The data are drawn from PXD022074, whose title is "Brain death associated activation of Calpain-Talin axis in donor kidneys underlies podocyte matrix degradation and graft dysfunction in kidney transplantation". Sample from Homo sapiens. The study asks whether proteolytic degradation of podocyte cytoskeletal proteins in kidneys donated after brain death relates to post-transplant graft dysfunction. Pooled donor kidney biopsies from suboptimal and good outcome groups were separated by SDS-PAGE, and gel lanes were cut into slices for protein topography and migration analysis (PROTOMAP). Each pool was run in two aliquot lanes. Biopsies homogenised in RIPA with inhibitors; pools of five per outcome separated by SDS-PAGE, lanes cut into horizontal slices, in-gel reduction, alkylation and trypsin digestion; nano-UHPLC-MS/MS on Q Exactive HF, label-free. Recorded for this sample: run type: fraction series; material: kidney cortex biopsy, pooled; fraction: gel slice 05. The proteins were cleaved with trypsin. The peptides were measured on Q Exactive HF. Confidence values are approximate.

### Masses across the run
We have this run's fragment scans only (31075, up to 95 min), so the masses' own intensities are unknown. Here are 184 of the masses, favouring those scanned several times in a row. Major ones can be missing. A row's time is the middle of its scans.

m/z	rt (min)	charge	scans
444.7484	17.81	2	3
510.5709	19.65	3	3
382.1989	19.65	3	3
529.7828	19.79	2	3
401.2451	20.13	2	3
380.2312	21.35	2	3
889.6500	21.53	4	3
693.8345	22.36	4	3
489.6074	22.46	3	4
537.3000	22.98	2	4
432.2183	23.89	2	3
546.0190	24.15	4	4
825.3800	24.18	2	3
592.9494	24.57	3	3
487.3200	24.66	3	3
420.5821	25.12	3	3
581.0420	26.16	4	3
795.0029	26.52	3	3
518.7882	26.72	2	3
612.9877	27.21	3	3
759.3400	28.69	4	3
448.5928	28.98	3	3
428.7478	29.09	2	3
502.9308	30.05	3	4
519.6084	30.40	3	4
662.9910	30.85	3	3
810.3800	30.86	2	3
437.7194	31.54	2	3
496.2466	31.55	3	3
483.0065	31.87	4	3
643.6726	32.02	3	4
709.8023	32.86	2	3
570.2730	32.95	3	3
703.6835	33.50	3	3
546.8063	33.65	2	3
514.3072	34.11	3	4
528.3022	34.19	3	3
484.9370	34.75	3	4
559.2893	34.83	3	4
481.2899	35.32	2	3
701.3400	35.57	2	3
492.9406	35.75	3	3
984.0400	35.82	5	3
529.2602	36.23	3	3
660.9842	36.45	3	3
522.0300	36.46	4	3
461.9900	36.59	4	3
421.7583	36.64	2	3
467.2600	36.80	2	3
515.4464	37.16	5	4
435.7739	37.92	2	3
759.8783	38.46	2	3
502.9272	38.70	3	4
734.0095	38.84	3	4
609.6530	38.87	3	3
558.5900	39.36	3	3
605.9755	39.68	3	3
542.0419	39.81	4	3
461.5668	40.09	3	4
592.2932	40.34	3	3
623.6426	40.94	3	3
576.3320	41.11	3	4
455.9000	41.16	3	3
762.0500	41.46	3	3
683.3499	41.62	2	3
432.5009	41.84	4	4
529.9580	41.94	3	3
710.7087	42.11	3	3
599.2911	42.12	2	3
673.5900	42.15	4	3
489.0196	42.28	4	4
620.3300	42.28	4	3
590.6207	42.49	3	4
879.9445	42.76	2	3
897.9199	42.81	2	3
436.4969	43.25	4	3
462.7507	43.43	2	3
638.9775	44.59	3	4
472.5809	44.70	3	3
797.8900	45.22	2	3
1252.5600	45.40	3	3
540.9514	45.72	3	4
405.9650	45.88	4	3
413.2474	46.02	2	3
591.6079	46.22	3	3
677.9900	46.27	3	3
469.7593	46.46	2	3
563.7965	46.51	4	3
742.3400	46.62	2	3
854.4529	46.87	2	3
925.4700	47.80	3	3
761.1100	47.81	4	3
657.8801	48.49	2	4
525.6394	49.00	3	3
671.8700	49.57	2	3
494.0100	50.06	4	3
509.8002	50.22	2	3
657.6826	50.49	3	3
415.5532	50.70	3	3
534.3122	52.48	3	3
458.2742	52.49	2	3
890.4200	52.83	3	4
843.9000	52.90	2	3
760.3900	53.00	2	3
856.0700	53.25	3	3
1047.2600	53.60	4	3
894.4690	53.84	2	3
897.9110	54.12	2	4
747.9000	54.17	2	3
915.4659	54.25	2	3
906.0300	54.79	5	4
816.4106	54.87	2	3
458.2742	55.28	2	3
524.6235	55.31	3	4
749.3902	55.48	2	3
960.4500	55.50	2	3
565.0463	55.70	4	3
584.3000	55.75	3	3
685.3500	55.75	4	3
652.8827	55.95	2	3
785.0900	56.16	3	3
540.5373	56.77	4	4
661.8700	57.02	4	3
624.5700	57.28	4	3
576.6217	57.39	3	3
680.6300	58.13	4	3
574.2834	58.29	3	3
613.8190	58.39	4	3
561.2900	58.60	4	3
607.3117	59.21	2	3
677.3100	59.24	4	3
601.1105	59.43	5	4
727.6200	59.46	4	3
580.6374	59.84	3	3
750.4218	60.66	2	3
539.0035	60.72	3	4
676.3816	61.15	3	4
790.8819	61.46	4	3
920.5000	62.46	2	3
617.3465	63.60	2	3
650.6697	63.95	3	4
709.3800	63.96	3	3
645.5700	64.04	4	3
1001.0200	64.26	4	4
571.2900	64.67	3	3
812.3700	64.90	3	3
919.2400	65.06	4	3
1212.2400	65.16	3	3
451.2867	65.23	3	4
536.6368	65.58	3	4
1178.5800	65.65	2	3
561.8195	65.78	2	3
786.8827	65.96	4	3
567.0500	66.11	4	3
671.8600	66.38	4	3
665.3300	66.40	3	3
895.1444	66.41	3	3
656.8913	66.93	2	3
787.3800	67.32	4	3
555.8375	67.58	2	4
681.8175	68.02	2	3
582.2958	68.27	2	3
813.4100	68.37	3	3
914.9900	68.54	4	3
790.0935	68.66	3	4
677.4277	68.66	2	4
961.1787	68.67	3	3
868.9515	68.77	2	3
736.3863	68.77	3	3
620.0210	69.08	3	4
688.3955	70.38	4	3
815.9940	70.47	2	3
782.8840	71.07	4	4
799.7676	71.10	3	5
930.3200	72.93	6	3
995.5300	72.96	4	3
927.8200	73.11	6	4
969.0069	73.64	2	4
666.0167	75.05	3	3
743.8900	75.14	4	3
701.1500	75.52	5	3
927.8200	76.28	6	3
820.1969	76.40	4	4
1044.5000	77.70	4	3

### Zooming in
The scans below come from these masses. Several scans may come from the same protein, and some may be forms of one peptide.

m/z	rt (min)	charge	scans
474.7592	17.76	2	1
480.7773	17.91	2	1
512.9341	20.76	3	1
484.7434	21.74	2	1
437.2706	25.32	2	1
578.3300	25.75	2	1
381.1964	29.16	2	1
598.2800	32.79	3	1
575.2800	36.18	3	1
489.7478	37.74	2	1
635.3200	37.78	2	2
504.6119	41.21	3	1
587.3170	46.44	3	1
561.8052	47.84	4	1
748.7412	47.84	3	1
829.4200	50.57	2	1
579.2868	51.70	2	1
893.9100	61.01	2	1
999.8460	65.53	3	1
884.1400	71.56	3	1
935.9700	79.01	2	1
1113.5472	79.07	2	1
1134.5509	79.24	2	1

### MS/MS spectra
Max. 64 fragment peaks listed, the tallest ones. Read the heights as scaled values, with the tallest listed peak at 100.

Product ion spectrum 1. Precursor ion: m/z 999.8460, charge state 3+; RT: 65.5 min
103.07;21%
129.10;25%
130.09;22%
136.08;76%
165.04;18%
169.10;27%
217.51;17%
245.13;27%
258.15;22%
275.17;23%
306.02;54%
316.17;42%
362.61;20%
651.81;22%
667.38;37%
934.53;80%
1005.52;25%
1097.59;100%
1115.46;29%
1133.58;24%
Possible peptides:
* KPEAQLPAVYPFAAAM(+15.99)YQNELFNLQK	60%
* another sequence or form	40%
Protein: Ras GTPase-activating-like protein IQGAP2 (IQGAP2, Q13576), if the peptide is right
Peak identities: y2 (275.17) | y8 (1005.52) | y9 (1133.58) | b6 (667.38) | b9 (934.53) | b10 (1097.59) | y1-H2O (129.10) | y1-NH3 (130.09) | y2-NH3 (258.15) | b3-H2O++ (169.10) | internal PF (245.13) | internal PFA (316.17) | imm(Y) (136.08)

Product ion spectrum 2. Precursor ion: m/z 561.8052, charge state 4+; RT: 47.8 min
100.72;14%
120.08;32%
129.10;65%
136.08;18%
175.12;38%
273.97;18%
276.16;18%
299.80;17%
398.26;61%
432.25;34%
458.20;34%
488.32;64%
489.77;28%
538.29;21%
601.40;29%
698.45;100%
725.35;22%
Possible peptides:
* ARDDYKTLVGSENPPLTVIR	90%
Protein: Ras GTPase-activating-like protein IQGAP2 (IQGAP2, Q13576)
Peak identities: y1 (175.12) | y4 (488.32) | y5 (601.40) | y6 (698.45) | y7++ (398.26) | b4 (458.20) | b13++ (725.35) | imm(Y) (136.08)

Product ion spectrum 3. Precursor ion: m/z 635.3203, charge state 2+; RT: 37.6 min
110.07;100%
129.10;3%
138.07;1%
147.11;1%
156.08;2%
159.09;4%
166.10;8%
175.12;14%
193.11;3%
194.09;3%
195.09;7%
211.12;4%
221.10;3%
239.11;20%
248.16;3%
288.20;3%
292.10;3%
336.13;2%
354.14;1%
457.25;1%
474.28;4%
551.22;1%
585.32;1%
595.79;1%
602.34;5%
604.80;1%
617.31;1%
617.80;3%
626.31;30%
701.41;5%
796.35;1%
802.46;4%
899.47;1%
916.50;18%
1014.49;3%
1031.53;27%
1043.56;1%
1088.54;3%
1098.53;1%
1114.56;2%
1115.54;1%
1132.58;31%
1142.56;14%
Possible peptides:
* HTDNTVQWLR	99%
Protein: Ras GTPase-activating-like protein IQGAP2 (IQGAP2, Q13576)
Peak identities: y1 (175.12) | y2 (288.20) | y3 (474.28) | y4 (602.34) | y5 (701.41) | y6 (802.46) | y7 (916.50) | y8 (1031.53) | y9 (1132.58) | b2 (239.11) | b3 (354.14) | b7 (796.35) | y3-NH3 (457.25) | y4-NH3 (585.32) | y7-NH3 (899.47) | y8-NH3 (1014.49) | y9-H2O (1114.56) | y9-NH3 (1115.54) | b2-H2O (221.10) | b3-H2O (336.13) | b5-H2O (551.22) | a2 (211.12) | precursor-H2O++ (626.31) | imm(H) (110.07) | imm(W) (159.09)

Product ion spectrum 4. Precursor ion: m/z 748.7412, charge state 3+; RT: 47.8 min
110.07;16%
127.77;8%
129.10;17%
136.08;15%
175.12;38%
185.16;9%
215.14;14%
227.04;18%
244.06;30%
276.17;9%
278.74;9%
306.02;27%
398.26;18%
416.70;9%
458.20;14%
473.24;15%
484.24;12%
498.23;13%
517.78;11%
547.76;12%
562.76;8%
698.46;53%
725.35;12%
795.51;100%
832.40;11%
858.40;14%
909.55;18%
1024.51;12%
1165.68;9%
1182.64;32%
The same neutral mass as scan 2, at another charge and at about the same time. The peaks in common include that scan's b4, b13++, y1, y6 and y7++.
Possible peptides:
* ARDDYKTLVGSENPPLTVIR	90%
Protein: Ras GTPase-activating-like protein IQGAP2 (IQGAP2, Q13576)
Peak identities: y1 (175.12) | y6 (698.46) | y7 (795.51) | y7++ (398.26) | y8 (909.55) | y11 (1182.64) | b4 (458.20) | b13++ (725.35) | b7-H2O (832.40) | b7-H2O++ (416.70) | b8-H2O++ (473.24) | internal TL (215.14) | imm(Y) (136.08)

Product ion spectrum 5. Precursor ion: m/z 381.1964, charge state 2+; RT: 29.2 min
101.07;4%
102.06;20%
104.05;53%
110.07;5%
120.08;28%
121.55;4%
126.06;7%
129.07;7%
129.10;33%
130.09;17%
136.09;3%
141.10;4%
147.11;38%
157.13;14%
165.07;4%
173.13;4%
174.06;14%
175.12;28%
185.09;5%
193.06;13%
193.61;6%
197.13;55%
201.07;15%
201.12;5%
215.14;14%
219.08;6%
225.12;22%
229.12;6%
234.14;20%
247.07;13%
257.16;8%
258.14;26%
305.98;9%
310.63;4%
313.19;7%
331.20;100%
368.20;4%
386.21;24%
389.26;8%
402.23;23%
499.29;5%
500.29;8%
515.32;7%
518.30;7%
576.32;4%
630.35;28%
Possible peptides:
* MDLAPSK	99%
Protein: Microtubule-associated protein 4 (MAP4, P27816)
Peak identities: y1 (147.11) | y2 (234.14) | y3 (331.20) | y4 (402.23) | y5 (515.32) | y6 (630.35) | b2 (247.07) | y1-H2O (129.10) | y1-NH3 (130.09) | y3-H2O (313.19) | a2 (219.08) | internal PS (185.09) | internal DL-CO (201.12) | internal DL (229.12) | imm(M) (104.05)

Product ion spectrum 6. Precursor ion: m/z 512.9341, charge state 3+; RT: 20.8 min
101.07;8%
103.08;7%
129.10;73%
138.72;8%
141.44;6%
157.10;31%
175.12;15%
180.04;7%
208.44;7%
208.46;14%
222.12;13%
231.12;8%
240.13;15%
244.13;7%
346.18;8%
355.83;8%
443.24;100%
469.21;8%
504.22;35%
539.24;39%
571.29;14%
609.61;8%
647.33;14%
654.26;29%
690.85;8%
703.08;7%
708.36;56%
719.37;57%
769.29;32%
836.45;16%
Possible peptides:
* VGSTENIKHQPGGGR	99%
Protein: Microtubule-associated protein 4 (MAP4, P27816)
Peak identities: y1 (175.12) | y4 (346.18) | y5 (443.24) | y5++ (222.12) | y6 (571.29) | y7 (708.36) | y8 (836.45) | y12++ (647.33) | y13++ (690.85) | y14++ (719.37) | b2 (157.10) | b3 (244.13) | a2 (129.10) | imm(Q) (101.07)

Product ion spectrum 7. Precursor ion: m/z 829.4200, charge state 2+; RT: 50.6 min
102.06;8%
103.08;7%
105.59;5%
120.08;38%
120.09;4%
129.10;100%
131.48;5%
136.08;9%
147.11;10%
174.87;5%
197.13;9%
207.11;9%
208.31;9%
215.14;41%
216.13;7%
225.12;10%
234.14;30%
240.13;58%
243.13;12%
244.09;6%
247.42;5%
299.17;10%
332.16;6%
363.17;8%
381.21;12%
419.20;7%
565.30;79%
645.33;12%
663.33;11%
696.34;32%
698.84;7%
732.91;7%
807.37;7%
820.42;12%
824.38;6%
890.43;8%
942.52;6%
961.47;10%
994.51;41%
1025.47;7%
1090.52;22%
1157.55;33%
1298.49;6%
Possible peptides:
* ELEKYGIQMPSFSK via the M+1 peak	99%
Protein: Ras GTPase-activating-like protein IQGAP2 (IQGAP2, Q13576)
Peak identities: y1 (147.11) | y2 (234.14) | y3 (381.21) | y5 (565.30) | y6 (696.34) | y7 (824.38) | y9 (994.51) | y10 (1157.55) | b2 (243.13) | b5 (663.33) | y1-H2O (129.10) | y2-H2O (216.13) | y7-NH3 (807.37) | y12-H2O++ (698.84) | b2-H2O (225.12) | b5-H2O (645.33) | a1 (102.06) | a2 (215.14) | precursor-NH3++ (820.42) | internal GIQ (299.17) | internal PSF (332.16) | imm(F) (120.08) | imm(Y) (136.08)

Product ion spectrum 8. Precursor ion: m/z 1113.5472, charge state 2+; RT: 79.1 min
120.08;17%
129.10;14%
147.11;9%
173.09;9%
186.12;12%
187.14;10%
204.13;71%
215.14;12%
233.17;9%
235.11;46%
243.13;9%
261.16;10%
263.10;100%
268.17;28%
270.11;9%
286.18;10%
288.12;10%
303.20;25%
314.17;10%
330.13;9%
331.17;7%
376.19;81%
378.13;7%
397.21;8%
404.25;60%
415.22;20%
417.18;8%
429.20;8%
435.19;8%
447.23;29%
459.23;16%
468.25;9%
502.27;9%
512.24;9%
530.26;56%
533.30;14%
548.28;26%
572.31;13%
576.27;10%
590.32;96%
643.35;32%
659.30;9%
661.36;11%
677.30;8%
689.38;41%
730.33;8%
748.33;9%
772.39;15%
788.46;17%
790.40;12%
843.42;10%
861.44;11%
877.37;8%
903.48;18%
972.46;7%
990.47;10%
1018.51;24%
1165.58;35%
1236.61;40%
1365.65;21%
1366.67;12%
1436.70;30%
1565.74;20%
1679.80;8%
Possible peptides:
* DFIATLEAEAFDDVVGETVGK	99%
Protein: Microtubule-associated protein 4 (MAP4, P27816)
Peak identities: y1 (147.11) | y2 (204.13) | y3 (303.20) | y4 (404.25) | y5 (533.30) | y6 (590.32) | y7 (689.38) | y8 (788.46) | y9 (903.48) | y10 (1018.51) | y11 (1165.58) | y12 (1236.61) | y13 (1365.65) | y14 (1436.70) | y15 (1565.74) | b2 (263.10) | b3 (376.19) | b4 (447.23) | b5 (548.28) | b6 (661.36) | b7 (790.40) | b8 (861.44) | b9 (990.47) | y1-H2O (129.10) | y2-H2O (186.12) | y3-NH3 (286.18) | b5-H2O (530.26) | b6-H2O (643.35) | b7-H2O (772.39) | b8-H2O (843.42) | b9-H2O (972.46) | a2 (235.11) | internal AT (173.09) | internal TL-CO (187.14) | internal TL (215.14) | internal FI-CO (233.17) | internal LE (243.13) | internal FI (261.16) | internal GET-H2O (270.11) | internal GET (288.12) | internal LEA (314.17) | internal EAE (330.13) | internal FDD (378.13) | internal DDVV (429.20) | imm(F) (120.08)

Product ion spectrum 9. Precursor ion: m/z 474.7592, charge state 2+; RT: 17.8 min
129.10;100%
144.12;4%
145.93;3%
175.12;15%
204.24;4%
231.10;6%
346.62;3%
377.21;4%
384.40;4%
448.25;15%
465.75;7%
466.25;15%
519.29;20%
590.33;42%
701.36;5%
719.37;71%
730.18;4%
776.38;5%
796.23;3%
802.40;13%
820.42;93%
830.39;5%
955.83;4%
Possible peptides:
* KTEAAATTR	99%
Protein: Microtubule-associated protein 4 (MAP4, P27816)
Peak identities: y1 (175.12) | y3 (377.21) | y4 (448.25) | y5 (519.29) | y6 (590.33) | y7 (719.37) | y8 (820.42) | y7-H2O (701.36) | y8-H2O (802.40) | precursor-H2O++ (465.75) | precursor-NH3++ (466.25) | internal TE (231.10)

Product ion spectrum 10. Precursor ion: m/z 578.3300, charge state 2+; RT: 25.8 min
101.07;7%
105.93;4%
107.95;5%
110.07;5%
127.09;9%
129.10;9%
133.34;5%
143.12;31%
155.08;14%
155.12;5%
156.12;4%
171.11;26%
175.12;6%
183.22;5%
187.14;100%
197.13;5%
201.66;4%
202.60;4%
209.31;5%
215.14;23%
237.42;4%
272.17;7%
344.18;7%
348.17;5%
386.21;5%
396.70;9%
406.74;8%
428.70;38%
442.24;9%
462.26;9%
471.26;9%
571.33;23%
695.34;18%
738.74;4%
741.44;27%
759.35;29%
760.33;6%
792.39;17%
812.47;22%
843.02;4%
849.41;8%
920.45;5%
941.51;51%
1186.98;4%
Possible peptides:
* TIEAGIGKNPR	99%
Protein: Rho GTPase-activating protein 5 (ARHGAP5, Q13017)
Peak identities: y1 (175.12) | y2 (272.17) | y3 (386.21) | y5 (571.33) | y7 (741.44) | y8 (812.47) | y8++ (406.74) | y9 (941.51) | y9++ (471.26) | b2 (215.14) | b3 (344.18) | y9-H2O++ (462.26) | b2-H2O (197.13) | a2 (187.14) | internal GI-CO (143.12) | internal GI (171.11)

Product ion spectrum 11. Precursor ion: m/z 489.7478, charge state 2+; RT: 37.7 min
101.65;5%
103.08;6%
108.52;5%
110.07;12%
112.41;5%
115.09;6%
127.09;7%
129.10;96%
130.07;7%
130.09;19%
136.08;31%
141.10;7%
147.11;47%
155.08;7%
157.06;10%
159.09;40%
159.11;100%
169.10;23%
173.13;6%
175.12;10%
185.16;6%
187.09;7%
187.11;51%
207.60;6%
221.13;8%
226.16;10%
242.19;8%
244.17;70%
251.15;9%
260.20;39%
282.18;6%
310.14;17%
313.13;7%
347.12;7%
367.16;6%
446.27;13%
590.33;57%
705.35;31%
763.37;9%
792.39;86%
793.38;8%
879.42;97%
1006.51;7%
Possible peptides:
* VSSDGSWLK	99%
Protein: Ras GTPase-activating-like protein IQGAP2 (IQGAP2, Q13576)
Peak identities: y1 (147.11) | y2 (260.20) | y3 (446.27) | y5 (590.33) | y6 (705.35) | y7 (792.39) | y8 (879.42) | b2 (187.11) | y1-H2O (129.10) | y1-NH3 (130.09) | y2-H2O (242.19) | b2-H2O (169.10) | a2 (159.11) | internal SSDG (347.12) | imm(W) (159.09)

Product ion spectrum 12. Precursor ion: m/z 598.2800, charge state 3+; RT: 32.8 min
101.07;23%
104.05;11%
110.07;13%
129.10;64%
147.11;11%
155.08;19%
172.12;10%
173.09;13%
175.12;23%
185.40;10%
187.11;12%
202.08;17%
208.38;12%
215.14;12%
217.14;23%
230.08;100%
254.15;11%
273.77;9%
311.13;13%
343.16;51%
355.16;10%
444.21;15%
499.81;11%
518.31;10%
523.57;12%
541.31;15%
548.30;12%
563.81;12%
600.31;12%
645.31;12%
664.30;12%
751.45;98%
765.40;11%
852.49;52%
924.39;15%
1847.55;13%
Possible peptides: no confident match

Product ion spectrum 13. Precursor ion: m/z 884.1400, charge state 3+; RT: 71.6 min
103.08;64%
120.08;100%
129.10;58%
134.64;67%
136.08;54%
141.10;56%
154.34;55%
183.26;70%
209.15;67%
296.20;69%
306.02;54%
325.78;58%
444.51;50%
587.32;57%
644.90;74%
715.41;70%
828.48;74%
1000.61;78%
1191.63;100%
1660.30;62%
Possible peptides: no confident match

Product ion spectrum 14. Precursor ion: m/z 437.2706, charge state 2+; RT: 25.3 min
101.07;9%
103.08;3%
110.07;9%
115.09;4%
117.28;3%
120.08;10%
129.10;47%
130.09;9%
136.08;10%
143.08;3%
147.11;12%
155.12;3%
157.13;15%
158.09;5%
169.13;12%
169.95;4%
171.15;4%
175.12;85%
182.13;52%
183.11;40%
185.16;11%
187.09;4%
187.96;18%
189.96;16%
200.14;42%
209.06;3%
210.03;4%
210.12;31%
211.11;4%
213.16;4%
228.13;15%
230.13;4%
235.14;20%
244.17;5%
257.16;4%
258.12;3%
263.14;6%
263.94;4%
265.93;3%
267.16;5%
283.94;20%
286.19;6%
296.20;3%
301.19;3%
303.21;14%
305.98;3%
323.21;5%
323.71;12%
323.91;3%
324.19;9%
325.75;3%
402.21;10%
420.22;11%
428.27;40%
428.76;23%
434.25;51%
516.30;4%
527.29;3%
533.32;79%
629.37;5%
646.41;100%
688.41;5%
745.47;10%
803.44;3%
Possible peptides:
* QVIVMKR	99%
Protein: NAD(P) transhydrogenase, mitochondrial (NNT, Q13423)
Peak identities: y1 (175.12) | y2 (303.21) | y3 (434.25) | y4 (533.32) | y4++ (267.16) | y5 (646.41) | y5++ (323.71) | y6 (745.47) | b2 (228.13) | y1-NH3 (158.09) | y2-NH3 (286.19) | y4-NH3 (516.30) | b2-H2O (210.12) | b2-NH3 (211.11) | b3-H2O (323.21) | b3-NH3 (324.19) | a1 (101.07) | a2 (200.14) | precursor-H2O++ (428.27) | precursor-NH3++ (428.76) | internal VI-CO (185.16) | internal VI (213.16)

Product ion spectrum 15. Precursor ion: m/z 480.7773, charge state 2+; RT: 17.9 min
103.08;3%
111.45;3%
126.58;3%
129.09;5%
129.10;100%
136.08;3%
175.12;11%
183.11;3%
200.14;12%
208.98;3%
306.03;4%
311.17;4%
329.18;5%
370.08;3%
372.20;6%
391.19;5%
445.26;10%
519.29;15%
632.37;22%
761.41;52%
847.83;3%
Possible peptides:
* AKELKSER	99%
Protein: Ras GTPase-activating-like protein IQGAP2 (IQGAP2, Q13576)
Peak identities: y1 (175.12) | y3 (391.19) | y4 (519.29) | y5 (632.37) | y6 (761.41) | y7++ (445.26) | b2 (200.14) | b3 (329.18) | y6-H2O++ (372.20) | b2-NH3 (183.11) | b3-H2O (311.17)

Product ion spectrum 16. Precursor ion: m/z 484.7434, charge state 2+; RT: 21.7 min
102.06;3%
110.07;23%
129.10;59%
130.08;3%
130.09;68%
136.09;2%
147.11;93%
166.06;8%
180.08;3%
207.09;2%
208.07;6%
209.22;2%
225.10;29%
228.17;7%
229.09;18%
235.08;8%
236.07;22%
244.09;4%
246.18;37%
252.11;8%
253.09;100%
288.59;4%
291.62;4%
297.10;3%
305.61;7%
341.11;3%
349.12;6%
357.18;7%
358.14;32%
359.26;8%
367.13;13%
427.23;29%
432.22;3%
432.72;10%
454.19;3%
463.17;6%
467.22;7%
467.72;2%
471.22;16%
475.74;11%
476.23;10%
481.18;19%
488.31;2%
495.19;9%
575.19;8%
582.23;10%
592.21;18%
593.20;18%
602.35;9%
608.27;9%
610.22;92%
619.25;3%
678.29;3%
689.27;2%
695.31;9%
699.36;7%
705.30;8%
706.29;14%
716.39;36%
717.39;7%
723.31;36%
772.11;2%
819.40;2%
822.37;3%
Possible peptides:
* DHNNEIVK	99%
Protein: Ras GTPase-activating-like protein IQGAP2 (IQGAP2, Q13576)
Peak identities: y1 (147.11) | y2 (246.18) | y3 (359.26) | y4 (488.31) | y5 (602.35) | y6 (716.39) | y7++ (427.23) | b2 (253.09) | b3 (367.13) | b4 (481.18) | b5 (610.22) | b5++ (305.61) | b6 (723.31) | b7 (822.37) | y1-H2O (129.10) | y1-NH3 (130.09) | y2-H2O (228.17) | y6-NH3 (699.36) | b2-H2O (235.08) | b3-H2O (349.12) | b4-H2O (463.17) | b5-H2O (592.21) | b5-NH3 (593.20) | b5-NH3++ (297.10) | b6-H2O (705.30) | b6-NH3 (706.29) | a2 (225.10) | a5 (582.23) | a6 (695.31) | precursor-H2O++ (475.74) | precursor-NH3++ (476.23) | internal NN (229.09) | internal NE (244.09) | internal HN (252.11) | internal NEI (357.18) | internal NNE (358.14) | internal NNEI (471.22) | internal HNNE (495.19) | imm(E) (102.06) | imm(H) (110.07)

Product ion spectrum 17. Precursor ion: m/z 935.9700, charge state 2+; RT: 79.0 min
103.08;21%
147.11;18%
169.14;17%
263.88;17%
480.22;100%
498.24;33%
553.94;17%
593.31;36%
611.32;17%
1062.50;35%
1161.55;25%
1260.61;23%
Possible peptides:
* (-17.03)-QWVTLVVDVNQC(+57.02)LEGK	90%
Protein: Ras GTPase-activating-like protein IQGAP2 (IQGAP2, Q13576)
Peak identities: y1 (147.11) | y9 (1062.50) | y10 (1161.55) | y11 (1260.61) | b4 (498.24) | b5 (611.32) | b4-H2O (480.22) | b5-H2O (593.31)

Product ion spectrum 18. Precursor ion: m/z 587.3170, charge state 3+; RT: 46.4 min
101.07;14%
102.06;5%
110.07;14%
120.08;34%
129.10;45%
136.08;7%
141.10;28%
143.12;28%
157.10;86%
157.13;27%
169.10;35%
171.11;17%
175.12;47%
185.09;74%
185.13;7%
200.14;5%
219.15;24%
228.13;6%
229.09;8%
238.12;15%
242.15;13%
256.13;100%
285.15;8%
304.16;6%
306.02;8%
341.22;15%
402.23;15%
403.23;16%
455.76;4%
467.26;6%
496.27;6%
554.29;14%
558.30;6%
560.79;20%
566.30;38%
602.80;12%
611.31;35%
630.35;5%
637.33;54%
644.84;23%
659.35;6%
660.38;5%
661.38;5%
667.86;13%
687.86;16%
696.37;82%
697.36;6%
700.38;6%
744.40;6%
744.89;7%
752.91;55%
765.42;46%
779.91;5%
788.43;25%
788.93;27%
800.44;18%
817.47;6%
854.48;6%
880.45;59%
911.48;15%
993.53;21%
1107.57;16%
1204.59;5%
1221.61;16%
Possible peptides:
* SPAIGLNNLDKAYVER	99%
Protein: Ras GTPase-activating-like protein IQGAP2 (IQGAP2, Q13576)
Peak identities: y1 (175.12) | y2 (304.16) | y3 (403.23) | y4 (566.30) | y5 (637.33) | y6 (765.42) | y7 (880.45) | y8 (993.53) | y9 (1107.57) | y9++ (554.29) | y10 (1221.61) | y10++ (611.31) | y11++ (667.86) | y12++ (696.37) | y13++ (752.91) | y14++ (788.43) | y15+++ (558.30) | b2 (185.09) | b3 (256.13) | y10-NH3 (1204.59) | y10-NH3++ (602.80) | y11-NH3++ (659.35) | y12-NH3++ (687.86) | y13-NH3++ (744.40) | y14-NH3++ (779.91) | b3-H2O (238.12) | a2 (157.10) | a3 (228.13) | internal PA-CO (141.10) | internal IG-CO (143.12) | internal AI-CO (157.13) | internal PA (169.10) | internal IG (171.11) | internal AI (185.13) | internal KA (200.14) | internal NN (229.09) | internal AIG (242.15) | internal GLN (285.15) | imm(E) (102.06) | imm(Y) (136.08) | y14++ isotope (788.93)

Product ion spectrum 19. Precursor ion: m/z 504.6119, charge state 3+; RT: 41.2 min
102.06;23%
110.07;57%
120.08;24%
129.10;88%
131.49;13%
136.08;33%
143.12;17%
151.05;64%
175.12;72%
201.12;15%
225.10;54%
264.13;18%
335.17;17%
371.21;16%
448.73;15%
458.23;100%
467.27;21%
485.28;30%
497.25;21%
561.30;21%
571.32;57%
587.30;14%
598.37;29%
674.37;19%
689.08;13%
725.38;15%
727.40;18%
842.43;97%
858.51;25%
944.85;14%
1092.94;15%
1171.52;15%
Possible peptides:
* NRITLEDVISHSK	99%
Protein: Ras GTPase-activating-like protein IQGAP2 (IQGAP2, Q13576)
Peak identities: y3 (371.21) | y4 (458.23) | y5 (571.32) | b4 (485.28) | b5 (598.37) | b6 (727.40) | b7 (842.43) | y1-H2O (129.10) | y8-H2O++ (448.73) | b4-H2O (467.27) | internal IS (201.12) | internal SH (225.10) | imm(E) (102.06) | imm(H) (110.07)

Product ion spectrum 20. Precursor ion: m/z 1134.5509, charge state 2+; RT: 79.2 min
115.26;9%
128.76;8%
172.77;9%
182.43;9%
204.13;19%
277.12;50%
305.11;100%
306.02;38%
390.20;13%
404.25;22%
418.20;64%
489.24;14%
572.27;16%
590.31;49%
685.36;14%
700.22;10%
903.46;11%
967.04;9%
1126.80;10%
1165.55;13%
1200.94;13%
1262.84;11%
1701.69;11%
Possible peptides:
* (+42.01)-DFIATLEAEAFDDVVGETVGK	40%
* another sequence or form	60%
Protein: Microtubule-associated protein 4 (MAP4, P27816), if the peptide is right
Peak identities: y2 (204.13) | y4 (404.25) | y6 (590.31) | b2 (305.11) | b3 (418.20) | b4 (489.24) | b8 (903.46) | b5-H2O (572.27) | b6-H2O (685.36) | a2 (277.12) | a3 (390.20)

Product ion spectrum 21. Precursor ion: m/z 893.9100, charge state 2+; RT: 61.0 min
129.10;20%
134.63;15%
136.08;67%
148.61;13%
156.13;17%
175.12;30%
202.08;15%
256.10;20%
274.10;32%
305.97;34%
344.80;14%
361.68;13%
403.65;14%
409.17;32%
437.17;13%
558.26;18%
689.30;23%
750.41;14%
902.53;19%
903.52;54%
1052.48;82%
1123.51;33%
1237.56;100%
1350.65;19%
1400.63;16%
Possible peptides:
* GTDYINASYIMGYYR	99%
Protein: Receptor-type tyrosine-protein phosphatase gamma (PTPRG, P23470)
Peak identities: y1 (175.12) | y4 (558.26) | y5 (689.30) | y8 (1052.48) | y9 (1123.51) | y10 (1237.56) | y11 (1350.65) | b3 (274.10) | b4 (437.17) | b3-H2O (256.10) | a4 (409.17) | imm(Y) (136.08)

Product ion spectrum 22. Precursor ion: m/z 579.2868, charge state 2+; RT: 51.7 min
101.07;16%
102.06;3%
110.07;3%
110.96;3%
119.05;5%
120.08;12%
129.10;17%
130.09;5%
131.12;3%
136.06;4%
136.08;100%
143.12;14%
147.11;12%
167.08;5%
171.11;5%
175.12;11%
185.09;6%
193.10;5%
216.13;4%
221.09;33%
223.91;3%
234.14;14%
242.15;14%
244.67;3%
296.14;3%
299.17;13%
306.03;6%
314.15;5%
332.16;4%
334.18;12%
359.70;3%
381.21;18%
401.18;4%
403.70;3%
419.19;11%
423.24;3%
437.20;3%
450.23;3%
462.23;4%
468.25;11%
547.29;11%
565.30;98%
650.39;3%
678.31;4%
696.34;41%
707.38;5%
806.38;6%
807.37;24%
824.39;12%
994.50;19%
Possible peptides:
* YGIQMPSFSK	99%
Protein: Ras GTPase-activating-like protein IQGAP2 (IQGAP2, Q13576)
Peak identities: y1 (147.11) | y2 (234.14) | y3 (381.21) | y4 (468.25) | y5 (565.30) | y6 (696.34) | y7 (824.39) | y9 (994.50) | b2 (221.09) | b3 (334.18) | b4 (462.23) | y1-H2O (129.10) | y1-NH3 (130.09) | y2-H2O (216.13) | y4-H2O (450.23) | y5-H2O (547.29) | y7-H2O (806.38) | y7-NH3 (807.37) | y7-H2O++ (403.70) | a2 (193.10) | internal GI-CO (143.12) | internal PS-H2O (167.08) | internal GI (171.11) | internal PS (185.09) | internal IQ (242.15) | internal GIQ (299.17) | internal PSF-H2O (314.15) | internal PSF (332.16) | internal PSFS (419.19) | imm(Q) (101.07) | imm(F) (120.08) | imm(Y) (136.08)

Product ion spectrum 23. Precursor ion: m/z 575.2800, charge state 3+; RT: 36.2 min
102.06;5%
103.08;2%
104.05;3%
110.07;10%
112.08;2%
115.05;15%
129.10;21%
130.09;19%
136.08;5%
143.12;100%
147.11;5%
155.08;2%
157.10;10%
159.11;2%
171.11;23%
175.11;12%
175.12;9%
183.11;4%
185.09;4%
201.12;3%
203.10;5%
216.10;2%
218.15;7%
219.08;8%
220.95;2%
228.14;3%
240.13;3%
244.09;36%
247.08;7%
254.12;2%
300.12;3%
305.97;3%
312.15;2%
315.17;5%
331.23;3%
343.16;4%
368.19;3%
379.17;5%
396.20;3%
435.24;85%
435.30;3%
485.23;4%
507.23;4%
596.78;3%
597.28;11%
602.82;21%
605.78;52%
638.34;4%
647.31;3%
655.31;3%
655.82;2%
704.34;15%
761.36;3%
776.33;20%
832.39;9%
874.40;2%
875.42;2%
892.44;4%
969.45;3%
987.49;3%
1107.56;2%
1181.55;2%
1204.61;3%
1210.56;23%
Possible peptides:
* TTDMAPSKETEMALAK	99%
Protein: Microtubule-associated protein 4 (MAP4, P27816)
Peak identities: y1 (147.11) | y2 (218.15) | y3 (331.23) | y8 (892.44) | y10 (1107.56) | y11 (1204.61) | y11++ (602.82) | y12++ (638.34) | y14++ (761.36) | b2 (203.10) | b8 (832.39) | y1-H2O (129.10) | y1-NH3 (130.09) | y2-NH3 (201.12) | y8-NH3 (875.42) | b2-H2O (185.09) | b3-H2O (300.12) | a2 (175.11) | imm(E) (102.06) | imm(M) (104.05)

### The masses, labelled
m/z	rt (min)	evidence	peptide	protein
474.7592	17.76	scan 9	KTEAAATTR	MAP4
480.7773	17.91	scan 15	AKELKSER	IQGAP2
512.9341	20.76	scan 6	VGSTENIKHQPGGGR	MAP4
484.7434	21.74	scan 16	DHNNEIVK	IQGAP2
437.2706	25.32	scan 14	QVIVMKR	NNT
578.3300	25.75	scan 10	TIEAGIGKNPR	ARHGAP5
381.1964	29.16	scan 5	MDLAPSK	MAP4
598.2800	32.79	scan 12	unknown	-
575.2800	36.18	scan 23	TTDMAPSKETEMALAK	MAP4
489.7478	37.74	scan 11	VSSDGSWLK	IQGAP2
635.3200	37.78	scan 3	HTDNTVQWLR	IQGAP2
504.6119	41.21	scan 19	NRITLEDVISHSK	IQGAP2
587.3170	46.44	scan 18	SPAIGLNNLDKAYVER	IQGAP2
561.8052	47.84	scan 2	ARDDYKTLVGSENPPLTVIR	IQGAP2
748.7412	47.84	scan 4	ARDDYKTLVGSENPPLTVIR	IQGAP2
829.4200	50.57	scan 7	ELEKYGIQMPSFSK via the M+1 peak	IQGAP2
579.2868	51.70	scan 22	YGIQMPSFSK	IQGAP2
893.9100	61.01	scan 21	GTDYINASYIMGYYR	PTPRG
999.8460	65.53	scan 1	KPEAQLPAVYPFAAAM(+15.99)YQNELFNLQK (uncertain)	IQGAP2, if the peptide is right
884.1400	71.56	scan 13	unknown	-
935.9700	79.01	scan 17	(-17.03)-QWVTLVVDVNQC(+57.02)LEGK	IQGAP2
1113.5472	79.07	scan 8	DFIATLEAEAFDDVVGETVGK	MAP4
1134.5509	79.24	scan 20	(+42.01)-DFIATLEAEAFDDVVGETVGK (only a guess)	MAP4, if the peptide is right

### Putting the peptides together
- Scans 2, 3, 4, 7, 11, 15, 16, 17, 18, 19 and 22: 10 peptides of Ras GTPase-activating-like protein IQGAP2 (IQGAP2, Q13576). These scans cover residues 109-118, 185-198, 396-411, 537-552, 586-602, 749-756, 766-785 and 838-850 of its 1575 residues. Scan 1 may belong here too.
- Scans 5, 6, 8, 9 and 23: 5 peptides of Microtubule-associated protein 4 (MAP4, P27816). These scans cover residues 24-44, 247-262, 362-368, 939-953 and 959-967 of its 1152 residues. Scan 20 may belong here too.